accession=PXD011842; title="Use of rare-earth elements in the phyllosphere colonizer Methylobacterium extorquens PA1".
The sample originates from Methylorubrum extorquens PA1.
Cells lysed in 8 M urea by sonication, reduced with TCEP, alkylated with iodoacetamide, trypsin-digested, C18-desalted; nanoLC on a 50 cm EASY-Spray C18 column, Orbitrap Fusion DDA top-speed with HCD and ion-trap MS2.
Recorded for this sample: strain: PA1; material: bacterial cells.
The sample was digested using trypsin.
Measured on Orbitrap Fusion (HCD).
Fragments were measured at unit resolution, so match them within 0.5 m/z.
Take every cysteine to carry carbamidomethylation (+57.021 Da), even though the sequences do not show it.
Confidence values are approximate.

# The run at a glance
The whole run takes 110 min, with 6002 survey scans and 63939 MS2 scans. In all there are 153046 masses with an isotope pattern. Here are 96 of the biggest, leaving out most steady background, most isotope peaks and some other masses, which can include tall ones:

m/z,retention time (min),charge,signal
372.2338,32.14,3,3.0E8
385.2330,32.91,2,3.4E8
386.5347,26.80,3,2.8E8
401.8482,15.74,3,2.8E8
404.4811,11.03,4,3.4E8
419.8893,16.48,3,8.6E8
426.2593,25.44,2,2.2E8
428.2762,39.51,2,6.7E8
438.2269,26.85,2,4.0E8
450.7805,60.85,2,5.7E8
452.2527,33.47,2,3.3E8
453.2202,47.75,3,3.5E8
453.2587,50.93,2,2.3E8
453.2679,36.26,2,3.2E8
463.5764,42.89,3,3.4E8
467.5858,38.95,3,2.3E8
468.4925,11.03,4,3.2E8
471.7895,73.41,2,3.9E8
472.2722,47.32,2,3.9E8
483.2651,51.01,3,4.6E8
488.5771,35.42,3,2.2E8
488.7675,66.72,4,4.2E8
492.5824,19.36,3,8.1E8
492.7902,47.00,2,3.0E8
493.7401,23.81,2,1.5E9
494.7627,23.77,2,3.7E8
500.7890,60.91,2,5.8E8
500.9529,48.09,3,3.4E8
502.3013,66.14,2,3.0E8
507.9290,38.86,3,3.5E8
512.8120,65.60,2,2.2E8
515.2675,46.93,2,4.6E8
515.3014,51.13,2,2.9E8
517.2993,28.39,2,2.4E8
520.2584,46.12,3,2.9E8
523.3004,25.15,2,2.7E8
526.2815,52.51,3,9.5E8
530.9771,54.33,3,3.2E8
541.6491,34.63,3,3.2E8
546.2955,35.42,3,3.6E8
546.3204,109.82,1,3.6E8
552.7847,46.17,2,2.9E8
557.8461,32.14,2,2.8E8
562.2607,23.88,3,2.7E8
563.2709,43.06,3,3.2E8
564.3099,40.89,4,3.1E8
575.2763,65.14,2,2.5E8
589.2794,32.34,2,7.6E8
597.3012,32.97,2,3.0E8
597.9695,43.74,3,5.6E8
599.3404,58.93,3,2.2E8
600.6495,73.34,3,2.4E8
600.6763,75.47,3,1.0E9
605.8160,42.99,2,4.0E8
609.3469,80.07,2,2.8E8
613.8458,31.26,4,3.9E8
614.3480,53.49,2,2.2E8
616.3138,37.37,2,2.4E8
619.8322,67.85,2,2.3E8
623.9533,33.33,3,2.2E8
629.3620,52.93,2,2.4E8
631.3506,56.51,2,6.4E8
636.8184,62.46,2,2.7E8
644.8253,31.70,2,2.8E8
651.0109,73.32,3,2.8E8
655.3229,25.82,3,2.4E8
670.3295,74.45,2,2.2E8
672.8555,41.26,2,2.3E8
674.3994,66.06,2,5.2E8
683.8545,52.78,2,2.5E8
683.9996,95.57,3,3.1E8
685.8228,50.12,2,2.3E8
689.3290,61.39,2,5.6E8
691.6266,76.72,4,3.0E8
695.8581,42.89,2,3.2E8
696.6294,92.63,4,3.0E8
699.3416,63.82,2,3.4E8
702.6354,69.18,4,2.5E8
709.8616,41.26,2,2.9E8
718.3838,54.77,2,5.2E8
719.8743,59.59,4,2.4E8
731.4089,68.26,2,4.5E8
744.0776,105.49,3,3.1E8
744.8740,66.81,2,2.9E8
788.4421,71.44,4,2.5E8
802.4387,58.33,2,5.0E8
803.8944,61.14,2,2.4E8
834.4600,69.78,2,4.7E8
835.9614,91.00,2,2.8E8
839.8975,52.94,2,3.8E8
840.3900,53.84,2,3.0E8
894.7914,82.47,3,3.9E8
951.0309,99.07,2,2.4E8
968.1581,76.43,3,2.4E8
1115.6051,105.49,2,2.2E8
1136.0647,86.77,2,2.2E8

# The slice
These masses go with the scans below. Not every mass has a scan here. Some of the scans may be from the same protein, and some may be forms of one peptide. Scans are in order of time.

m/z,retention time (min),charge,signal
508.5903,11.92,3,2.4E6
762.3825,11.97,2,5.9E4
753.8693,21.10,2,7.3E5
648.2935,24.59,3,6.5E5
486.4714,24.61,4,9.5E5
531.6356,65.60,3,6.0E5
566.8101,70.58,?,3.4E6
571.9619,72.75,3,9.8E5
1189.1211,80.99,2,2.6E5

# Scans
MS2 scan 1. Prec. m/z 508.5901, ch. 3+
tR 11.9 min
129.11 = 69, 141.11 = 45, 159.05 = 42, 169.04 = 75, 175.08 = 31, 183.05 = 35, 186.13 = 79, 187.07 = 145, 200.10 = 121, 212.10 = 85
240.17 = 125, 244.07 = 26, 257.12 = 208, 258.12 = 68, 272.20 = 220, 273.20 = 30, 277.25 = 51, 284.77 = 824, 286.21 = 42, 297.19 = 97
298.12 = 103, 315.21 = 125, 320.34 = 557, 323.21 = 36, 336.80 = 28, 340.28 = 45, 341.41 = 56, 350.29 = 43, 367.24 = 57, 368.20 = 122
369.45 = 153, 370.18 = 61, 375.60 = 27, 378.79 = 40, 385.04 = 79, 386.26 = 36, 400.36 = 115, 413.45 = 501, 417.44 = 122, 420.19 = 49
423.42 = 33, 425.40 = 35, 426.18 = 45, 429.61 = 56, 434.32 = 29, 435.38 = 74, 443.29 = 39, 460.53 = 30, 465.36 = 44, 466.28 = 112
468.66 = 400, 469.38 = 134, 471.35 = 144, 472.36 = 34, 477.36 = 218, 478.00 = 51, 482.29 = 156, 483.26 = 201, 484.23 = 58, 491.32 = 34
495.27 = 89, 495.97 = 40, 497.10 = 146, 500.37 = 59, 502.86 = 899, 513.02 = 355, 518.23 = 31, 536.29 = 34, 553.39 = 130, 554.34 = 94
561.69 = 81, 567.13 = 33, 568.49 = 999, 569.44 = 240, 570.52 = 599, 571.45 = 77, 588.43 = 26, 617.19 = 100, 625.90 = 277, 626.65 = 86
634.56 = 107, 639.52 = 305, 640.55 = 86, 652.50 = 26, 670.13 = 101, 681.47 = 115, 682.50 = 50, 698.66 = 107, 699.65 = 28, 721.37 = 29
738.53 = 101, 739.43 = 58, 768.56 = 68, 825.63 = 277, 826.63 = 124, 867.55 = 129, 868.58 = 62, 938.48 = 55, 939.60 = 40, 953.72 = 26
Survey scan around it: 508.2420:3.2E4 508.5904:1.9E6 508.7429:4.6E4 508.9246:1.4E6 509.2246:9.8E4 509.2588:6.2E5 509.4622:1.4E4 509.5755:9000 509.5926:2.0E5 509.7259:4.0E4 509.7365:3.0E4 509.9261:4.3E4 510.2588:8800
Ion assignments:
mz,ion
175.08,y1 +R
272.20,y2 +P
400.36,y3 +K
471.35,y4 +A
568.49,y5 +P
284.77,y5^2+
639.52,y6 +A
320.34,y6^2+
768.56,y7 +E
825.63,y8 +G
413.45,y8^2+
953.72,y9 +Q
477.36,y9^2+
513.02,y10^2+ +A
570.52,y11^2+ +D
634.56,y12^2+ +Q
670.13,y13^2+ +A
698.66,y14^2+ +G
466.28,y14^3+
186.13,b2 +QG
500.37,b5 +AQD
240.17,b3-17
367.24,b4-18
368.20,b4-17
482.29,b5-18
483.26,b5-17
553.39,b6-18
257.12,b3 or y7^3+
502.86,parent-18^3+
472.36,y4 13C
484.23,b5-17 13C
569.44,y5 13C
640.55,y6 13C
826.63,y8 13C
Proposed sequence: QGAQDAQGEAPAKPR
ID confidence: very high, 99%
Competing matches: -
Protein: UPF0262 protein BK022_14910 (BK022_14910, A0A1S1P2X8, Methylorubrum extorquens)

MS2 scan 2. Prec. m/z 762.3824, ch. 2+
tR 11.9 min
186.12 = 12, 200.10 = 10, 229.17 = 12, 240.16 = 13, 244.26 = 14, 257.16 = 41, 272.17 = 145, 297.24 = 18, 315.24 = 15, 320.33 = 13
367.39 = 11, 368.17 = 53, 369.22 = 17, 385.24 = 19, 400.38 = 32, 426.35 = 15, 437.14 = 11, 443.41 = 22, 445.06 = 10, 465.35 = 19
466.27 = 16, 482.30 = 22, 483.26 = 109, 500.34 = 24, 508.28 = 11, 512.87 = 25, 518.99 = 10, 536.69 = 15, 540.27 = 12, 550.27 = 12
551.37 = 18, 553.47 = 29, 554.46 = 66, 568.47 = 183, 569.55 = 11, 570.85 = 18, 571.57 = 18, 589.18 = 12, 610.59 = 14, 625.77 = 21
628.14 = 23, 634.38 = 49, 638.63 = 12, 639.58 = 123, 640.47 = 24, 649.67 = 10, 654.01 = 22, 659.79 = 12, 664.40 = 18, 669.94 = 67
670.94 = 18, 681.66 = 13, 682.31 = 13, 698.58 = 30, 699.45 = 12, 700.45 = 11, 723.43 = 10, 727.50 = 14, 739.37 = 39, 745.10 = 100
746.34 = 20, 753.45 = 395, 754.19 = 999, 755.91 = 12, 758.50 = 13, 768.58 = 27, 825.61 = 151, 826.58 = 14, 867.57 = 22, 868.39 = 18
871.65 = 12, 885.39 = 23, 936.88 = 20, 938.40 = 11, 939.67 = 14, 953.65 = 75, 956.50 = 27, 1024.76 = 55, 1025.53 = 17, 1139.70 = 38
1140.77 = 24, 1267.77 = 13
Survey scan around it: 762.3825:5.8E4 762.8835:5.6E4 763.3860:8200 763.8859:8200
The same neutral mass as scan 1, in a different charge state and at about the same time. Shared peaks include scan 1's y6, y7, y8, y9, y10^2+, y12^2+, y13^2+ and y14^2+.
Ion assignments:
mz,ion
272.17,y2 +PR
400.38,y3 +K
568.47,y5 +PA
639.58,y6 +A
768.58,y7 +E
825.61,y8 +G
953.65,y9 +Q
1024.76,y10 +A
512.87,y10^2+
1139.70,y11 +D
634.38,y12^2+ +Q
669.94,y13^2+ +A
698.58,y14^2+ +G
257.16,b3 +QGA
500.34,b5 +QD
885.39,b9
956.50,b10 +A
368.17,b4-17
482.30,b5-18
483.26,b5-17
553.47,b6-18
554.46,b6-17
739.37,b8-17
867.57,b9-18
753.45,parent-18^2+
369.22,b4-17 13C
569.55,y5 13C
640.47,y6 13C
826.58,y8 13C
1140.77,y11 13C
Proposed sequence: QGAQDAQGEAPAKPR
ID confidence: very high, 99%
Competing matches: -
Protein: UPF0262 protein BK022_14910 (BK022_14910, A0A1S1P2X8, Methylorubrum extorquens)

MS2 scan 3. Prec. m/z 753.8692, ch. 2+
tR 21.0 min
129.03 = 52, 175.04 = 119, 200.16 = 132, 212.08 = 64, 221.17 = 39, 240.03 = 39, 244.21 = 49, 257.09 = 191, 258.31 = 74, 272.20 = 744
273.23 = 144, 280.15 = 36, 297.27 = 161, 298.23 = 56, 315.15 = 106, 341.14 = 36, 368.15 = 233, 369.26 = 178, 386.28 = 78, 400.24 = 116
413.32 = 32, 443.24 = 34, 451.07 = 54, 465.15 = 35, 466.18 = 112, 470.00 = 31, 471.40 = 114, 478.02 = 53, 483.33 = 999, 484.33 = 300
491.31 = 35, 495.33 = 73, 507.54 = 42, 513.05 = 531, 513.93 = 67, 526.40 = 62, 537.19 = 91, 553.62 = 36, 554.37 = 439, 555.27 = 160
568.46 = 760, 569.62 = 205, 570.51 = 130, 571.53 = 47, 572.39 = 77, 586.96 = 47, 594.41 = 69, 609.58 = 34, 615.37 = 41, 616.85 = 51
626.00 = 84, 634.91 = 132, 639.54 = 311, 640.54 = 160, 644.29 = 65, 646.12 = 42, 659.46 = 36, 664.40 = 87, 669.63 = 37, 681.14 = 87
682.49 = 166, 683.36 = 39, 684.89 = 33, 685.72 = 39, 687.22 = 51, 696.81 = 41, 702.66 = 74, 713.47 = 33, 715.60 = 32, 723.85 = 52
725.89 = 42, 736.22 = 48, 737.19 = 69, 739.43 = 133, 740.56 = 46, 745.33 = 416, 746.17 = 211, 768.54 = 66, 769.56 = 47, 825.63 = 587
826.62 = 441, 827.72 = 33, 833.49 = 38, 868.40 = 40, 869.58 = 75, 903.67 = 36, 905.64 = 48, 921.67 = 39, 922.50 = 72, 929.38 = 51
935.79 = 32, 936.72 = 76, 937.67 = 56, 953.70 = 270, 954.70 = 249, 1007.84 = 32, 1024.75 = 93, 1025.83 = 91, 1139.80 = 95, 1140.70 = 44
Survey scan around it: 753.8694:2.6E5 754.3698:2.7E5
Against scan 1, the neutral mass is about 17.02 Da lighter. The peaks in common include scan 1's y4, y5, y6, y7, y8, y8^2+, y9 and y10^2+. Moved by the same mass: scan 1's b5 to 483.33.
Ion assignments:
mz,ion
272.20,y2 +PR
471.40,y4 +AK
568.46,y5 +P
639.54,y6 +A
768.54,y7 +E
825.63,y8 +G
413.32,y8^2+
953.70,y9 +Q
1024.75,y10 +A
513.05,y10^2+
1139.80,y11 +D
368.15,b4
483.33,b5 +D
554.37,b6 +A
682.49,b7 +Q
739.43,b8 +G
868.40,b9 +E
936.72,y9-17
466.18,b5-17
537.19,b6-17
664.40,b7-18
922.50,b10-17
526.40,a6
745.33,parent-18^2+
484.33,b5 13C
555.27,b6 13C
569.62,y5 13C
640.54,y6 13C
683.36,b7 13C
740.56,b8 13C
937.67,y9-17 13C
1140.70,y11 13C
Proposed sequence: [Gln->pyro-Glu]-QGAQDAQGEAPAKPR
ID confidence: very high, 99%
Competing matches: -
Protein: UPF0262 protein BK022_14910 (BK022_14910, A0A1S1P2X8, Methylorubrum extorquens)

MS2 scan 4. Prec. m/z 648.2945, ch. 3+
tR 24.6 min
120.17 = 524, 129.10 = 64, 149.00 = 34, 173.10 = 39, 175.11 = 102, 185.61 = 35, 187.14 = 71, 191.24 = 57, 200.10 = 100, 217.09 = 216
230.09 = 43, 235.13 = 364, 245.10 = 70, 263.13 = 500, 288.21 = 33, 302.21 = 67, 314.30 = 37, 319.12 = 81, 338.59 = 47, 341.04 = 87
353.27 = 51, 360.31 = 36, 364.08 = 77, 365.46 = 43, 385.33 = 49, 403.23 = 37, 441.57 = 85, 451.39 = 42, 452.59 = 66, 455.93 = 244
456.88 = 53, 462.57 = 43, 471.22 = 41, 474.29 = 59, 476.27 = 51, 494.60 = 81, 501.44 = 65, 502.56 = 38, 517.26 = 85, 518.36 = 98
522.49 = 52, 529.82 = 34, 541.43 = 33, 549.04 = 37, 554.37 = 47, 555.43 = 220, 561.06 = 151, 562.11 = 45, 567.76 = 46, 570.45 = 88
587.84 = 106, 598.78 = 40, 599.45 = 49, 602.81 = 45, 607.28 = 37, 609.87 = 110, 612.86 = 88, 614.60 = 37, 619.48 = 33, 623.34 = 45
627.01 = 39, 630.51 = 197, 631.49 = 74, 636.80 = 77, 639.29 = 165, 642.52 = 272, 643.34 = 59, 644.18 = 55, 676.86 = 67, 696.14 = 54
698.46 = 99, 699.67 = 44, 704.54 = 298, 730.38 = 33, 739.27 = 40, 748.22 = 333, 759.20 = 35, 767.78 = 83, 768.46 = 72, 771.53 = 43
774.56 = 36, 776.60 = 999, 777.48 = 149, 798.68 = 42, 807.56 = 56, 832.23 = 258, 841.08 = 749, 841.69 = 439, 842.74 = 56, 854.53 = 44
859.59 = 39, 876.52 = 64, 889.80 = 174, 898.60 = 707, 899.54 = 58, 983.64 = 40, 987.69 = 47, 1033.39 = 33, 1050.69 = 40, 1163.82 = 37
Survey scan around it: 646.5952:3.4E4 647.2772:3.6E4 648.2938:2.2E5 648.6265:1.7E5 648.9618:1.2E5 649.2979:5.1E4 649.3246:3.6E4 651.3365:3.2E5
Ion assignments:
mz,ion
175.11,y1 +R
570.45,y4 +EHE
698.46,y5 +Q
455.93,y7^2+ +PD
619.48,y10^2+ +RGN
704.54,y12^2+ +IG
748.22,y13^2+ +S
776.60,y14^2+ +G
841.08,y15^2+ +E
561.06,y15^3+
898.60,y16^2+ +D
263.13,b2 +FD
1033.39,b10
517.26,b10^2+
623.34,b12^2+ +PD
245.10,b2-18
235.13,a2
518.36,y14^3+ or b5-18
639.29,y11-17^2+ or y11-18^2+
642.52,parent-18^3+
120.17,immonium F
Proposed sequence: FDEGSIGRGNPDQEHER
ID confidence: very high, 99%
Competing matches: -
Protein: UPF0262 protein BK022_14910 (BK022_14910, A0A1S1P2X8, Methylorubrum extorquens)

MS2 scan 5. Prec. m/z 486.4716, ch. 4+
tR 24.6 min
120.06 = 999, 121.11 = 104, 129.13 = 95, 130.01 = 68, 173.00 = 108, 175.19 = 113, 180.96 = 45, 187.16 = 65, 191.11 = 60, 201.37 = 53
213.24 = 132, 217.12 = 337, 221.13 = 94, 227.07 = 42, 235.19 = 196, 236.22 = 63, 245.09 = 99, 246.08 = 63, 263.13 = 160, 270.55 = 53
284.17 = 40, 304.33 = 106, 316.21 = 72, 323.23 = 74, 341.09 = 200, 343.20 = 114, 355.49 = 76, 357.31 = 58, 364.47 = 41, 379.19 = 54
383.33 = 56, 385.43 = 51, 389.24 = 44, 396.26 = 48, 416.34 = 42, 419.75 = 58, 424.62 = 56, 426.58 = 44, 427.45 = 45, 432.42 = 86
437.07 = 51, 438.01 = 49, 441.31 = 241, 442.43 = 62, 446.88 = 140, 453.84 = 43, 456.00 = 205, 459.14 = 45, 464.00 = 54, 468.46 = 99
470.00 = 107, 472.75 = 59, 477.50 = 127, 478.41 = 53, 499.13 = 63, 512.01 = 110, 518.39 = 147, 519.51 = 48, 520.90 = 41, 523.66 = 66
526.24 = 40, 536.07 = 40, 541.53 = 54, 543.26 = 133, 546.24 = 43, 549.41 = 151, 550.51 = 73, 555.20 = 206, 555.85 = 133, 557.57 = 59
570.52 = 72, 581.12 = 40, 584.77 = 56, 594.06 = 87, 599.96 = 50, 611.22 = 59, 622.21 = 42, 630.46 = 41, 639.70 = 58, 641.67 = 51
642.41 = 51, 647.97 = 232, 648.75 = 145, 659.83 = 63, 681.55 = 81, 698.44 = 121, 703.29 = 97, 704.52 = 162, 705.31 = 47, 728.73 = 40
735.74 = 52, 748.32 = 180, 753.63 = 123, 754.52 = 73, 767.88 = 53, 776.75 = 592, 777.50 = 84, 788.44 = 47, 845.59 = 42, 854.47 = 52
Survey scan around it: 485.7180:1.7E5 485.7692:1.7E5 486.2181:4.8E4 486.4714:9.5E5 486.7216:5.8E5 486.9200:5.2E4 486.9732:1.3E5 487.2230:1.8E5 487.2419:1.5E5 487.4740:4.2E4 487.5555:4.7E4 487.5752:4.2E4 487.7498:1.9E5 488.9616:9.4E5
The same neutral mass as scan 4, at another charge and at about the same time. Shared peaks include scan 4's b2, y1, y5, y7^2+, y12^2+, y13^2+ and y14^2+.
Ion assignments:
mz,ion
175.19,y1 +R
304.33,y2 +E
441.31,y3 +H
698.44,y5 +QE
456.00,y7^2+ +PD
647.97,y11^2+
704.52,y12^2+ +I
748.32,y13^2+ +S
776.75,y14^2+ +G
263.13,b2 +FD
245.09,b2-18
235.19,a2
120.06,immonium F
442.43,y3 13C
Proposed sequence: FDEGSIGRGNPDQEHER
ID confidence: very high, 99%
Competing matches: -
Protein: UPF0262 protein BK022_14910 (BK022_14910, A0A1S1P2X8, Methylorubrum extorquens)

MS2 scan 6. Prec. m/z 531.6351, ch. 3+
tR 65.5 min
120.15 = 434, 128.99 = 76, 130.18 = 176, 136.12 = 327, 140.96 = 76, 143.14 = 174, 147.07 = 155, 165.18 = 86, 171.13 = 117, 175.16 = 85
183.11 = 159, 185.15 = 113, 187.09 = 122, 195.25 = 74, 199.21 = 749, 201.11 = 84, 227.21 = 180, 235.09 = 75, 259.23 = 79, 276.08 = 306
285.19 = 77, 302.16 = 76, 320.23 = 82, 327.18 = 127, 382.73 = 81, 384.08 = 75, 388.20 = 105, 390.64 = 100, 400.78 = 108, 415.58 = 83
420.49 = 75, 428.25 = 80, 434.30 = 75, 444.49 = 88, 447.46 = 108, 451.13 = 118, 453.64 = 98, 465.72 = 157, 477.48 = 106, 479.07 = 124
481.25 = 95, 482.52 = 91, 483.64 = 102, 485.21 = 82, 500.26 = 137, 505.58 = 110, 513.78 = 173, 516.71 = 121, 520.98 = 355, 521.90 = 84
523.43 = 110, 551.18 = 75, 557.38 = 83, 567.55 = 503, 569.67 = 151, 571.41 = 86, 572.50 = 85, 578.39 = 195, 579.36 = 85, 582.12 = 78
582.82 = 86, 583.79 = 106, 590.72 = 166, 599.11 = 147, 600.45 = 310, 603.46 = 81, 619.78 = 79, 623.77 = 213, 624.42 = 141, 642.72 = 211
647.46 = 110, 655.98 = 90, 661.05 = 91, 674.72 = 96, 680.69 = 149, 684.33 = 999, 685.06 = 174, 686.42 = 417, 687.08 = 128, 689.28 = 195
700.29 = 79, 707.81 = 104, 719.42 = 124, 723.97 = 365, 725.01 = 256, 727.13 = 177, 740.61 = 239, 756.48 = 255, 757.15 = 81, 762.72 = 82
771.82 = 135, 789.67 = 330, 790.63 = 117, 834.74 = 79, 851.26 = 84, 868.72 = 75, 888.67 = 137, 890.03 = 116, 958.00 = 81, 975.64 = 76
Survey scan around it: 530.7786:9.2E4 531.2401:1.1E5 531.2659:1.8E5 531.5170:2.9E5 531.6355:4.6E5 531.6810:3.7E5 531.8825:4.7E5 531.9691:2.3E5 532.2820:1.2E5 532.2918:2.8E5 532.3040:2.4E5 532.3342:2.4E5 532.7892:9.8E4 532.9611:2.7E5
Ion assignments:
mz,ion
175.16,y1 +R
571.41,y5
642.72,y6 +A
789.67,y7 +F
888.67,y8 +V
599.11,y11^2+ +NGH
684.33,y13^2+ +GL
740.61,y14^2+ +I
227.21,b2 +II
120.15,immonium F
790.63,y7 13C
Proposed sequence: IIGLNGHVFAAPIDR
ID confidence: high, 90%
Competing matches: -
Protein: Lipoprotein-releasing ABC transporter permease subunit (KEC54_06080, A0AAX3WIG4, Methylorubrum extorquens)

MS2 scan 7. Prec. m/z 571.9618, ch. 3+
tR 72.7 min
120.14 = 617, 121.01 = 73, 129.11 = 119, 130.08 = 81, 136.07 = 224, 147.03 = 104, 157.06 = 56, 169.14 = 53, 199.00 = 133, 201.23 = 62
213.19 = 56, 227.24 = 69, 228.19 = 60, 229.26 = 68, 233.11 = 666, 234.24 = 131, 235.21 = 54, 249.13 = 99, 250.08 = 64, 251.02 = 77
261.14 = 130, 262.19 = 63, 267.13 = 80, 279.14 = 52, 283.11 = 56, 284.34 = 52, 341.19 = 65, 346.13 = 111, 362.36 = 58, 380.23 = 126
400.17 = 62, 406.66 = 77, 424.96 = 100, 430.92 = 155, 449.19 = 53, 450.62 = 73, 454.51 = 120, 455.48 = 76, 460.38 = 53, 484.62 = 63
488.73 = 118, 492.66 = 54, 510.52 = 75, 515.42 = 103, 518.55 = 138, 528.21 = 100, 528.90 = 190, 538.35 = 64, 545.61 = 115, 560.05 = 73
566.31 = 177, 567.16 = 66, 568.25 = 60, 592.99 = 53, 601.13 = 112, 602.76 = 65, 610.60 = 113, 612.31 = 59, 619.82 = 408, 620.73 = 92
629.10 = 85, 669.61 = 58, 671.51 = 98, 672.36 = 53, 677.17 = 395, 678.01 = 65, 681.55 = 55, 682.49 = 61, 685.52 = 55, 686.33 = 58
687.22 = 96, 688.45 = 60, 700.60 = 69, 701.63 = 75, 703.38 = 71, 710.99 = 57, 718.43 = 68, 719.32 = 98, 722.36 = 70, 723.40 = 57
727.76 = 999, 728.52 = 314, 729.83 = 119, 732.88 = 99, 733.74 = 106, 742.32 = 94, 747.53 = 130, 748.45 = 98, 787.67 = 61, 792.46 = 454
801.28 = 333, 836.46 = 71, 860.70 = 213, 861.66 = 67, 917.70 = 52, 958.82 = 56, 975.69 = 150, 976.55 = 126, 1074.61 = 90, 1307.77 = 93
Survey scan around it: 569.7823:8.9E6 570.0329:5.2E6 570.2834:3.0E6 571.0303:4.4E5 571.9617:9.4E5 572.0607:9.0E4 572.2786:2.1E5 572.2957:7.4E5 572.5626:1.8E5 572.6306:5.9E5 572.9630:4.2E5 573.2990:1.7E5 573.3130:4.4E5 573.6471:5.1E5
Ion assignments:
mz,ion
147.03,y1 +K
545.61,y4 +RLE
747.53,y6 +SD
860.70,y7 +L
430.92,y7^2+
975.69,y8 +D
488.73,y8^2+
1074.61,y9 +V
619.82,y10^2+ +Y
677.17,y11^2+ +D
727.76,y12^2+ +T
801.28,y13^2+ +F
261.14,b2 +LF
362.36,b3 +T
528.21,b9^2+
610.60,y10-18^2+
836.46,b7-18
1307.77,b11-18
233.11,a2
566.31,parent-18^3+
120.14,immonium F
136.07,immonium Y
861.66,y7 13C
Proposed sequence: LFTDYVDLSDRLEK
ID confidence: very high, 99%
Competing matches: -
Protein: Lipoprotein-releasing ABC transporter permease subunit (KEC54_06080, A0AAX3WIG4, Methylorubrum extorquens)

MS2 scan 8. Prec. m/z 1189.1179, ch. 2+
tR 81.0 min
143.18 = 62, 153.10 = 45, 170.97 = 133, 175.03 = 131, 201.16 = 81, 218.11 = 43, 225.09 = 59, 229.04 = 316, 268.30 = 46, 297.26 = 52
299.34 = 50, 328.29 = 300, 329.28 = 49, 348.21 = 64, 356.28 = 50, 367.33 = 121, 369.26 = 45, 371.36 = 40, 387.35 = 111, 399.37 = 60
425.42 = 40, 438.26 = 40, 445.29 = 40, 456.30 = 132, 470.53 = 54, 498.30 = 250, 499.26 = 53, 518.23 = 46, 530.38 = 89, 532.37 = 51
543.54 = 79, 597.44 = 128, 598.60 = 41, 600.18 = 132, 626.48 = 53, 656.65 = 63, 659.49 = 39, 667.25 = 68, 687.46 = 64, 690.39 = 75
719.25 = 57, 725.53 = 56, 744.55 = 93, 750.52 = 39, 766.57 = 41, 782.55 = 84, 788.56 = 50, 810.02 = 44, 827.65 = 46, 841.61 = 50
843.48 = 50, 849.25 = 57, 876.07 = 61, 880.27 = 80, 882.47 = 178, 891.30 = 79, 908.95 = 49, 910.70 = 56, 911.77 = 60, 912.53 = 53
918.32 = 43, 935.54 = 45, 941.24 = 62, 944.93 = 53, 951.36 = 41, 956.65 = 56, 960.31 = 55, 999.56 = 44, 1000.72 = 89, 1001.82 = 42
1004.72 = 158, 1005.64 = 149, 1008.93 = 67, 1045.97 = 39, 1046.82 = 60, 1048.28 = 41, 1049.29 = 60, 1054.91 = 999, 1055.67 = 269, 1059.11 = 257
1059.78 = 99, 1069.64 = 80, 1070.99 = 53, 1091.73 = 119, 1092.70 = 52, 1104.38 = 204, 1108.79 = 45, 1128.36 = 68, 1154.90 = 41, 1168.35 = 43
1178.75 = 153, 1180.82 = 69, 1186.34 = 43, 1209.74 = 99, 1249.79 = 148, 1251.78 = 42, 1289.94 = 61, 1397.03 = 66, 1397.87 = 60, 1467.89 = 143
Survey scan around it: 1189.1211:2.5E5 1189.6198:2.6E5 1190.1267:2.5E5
Ion assignments:
mz,ion
387.35,y3 +LVR
543.54,y5 +GV
687.46,y7 +GS
744.55,y8 +G
1004.72,y10 +PY
1091.73,y11 +S
1178.75,y12 +S
1249.79,y13 +A
1467.89,y15 +AF
1054.91,y21^2+
1104.38,y22^2+ +V
367.33,b4
498.30,b5 +M
597.44,b6 +V
725.53,b7 +Q
782.55,b8 +G
910.70,b9 +Q
369.26,y3-18
143.18,a2
499.26,b5 13C
598.60,b6 13C
1092.70,y11 13C
Proposed sequence: AVVPMVQGQAFASSPYGGSGVLVR
ID confidence: very high, 99%
Competing matches: -
Protein: Lipoprotein-releasing ABC transporter permease subunit (KEC54_06080, A0AAX3WIG4, Methylorubrum extorquens)

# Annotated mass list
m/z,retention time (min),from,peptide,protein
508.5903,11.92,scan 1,QGAQDAQGEAPAKPR,UPF0262 protein BK022_14910 (A0A1S1P2X8)
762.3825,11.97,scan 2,QGAQDAQGEAPAKPR,UPF0262 protein BK022_14910 (A0A1S1P2X8)
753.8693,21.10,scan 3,[Gln->pyro-Glu]-QGAQDAQGEAPAKPR,UPF0262 protein BK022_14910 (A0A1S1P2X8)
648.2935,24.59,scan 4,FDEGSIGRGNPDQEHER,UPF0262 protein BK022_14910 (A0A1S1P2X8)
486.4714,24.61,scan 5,FDEGSIGRGNPDQEHER,UPF0262 protein BK022_14910 (A0A1S1P2X8)
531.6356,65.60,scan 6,IIGLNGHVFAAPIDR,Lipoprotein-releasing ABC transporter permease subunit (A0AAX3WIG4)
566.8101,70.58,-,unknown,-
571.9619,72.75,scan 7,LFTDYVDLSDRLEK,Lipoprotein-releasing ABC transporter permease subunit (A0AAX3WIG4)
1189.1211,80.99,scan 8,AVVPMVQGQAFASSPYGGSGVLVR,Lipoprotein-releasing ABC transporter permease subunit (A0AAX3WIG4)

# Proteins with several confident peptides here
- Scans 1, 2, 3, 4 and 5: 2 peptides of UPF0262 protein BK022_14910 (BK022_14910, A0A1S1P2X8, Methylorubrum extorquens). These scans cover residues 7-21 and 29-45 of its 174 residues.
- Scans 6, 7 and 8: 3 peptides of Lipoprotein-releasing ABC transporter permease subunit (KEC54_06080, A0AAX3WIG4, Methylorubrum extorquens). These scans cover residues 88-116 and 122-145 of its 439 residues.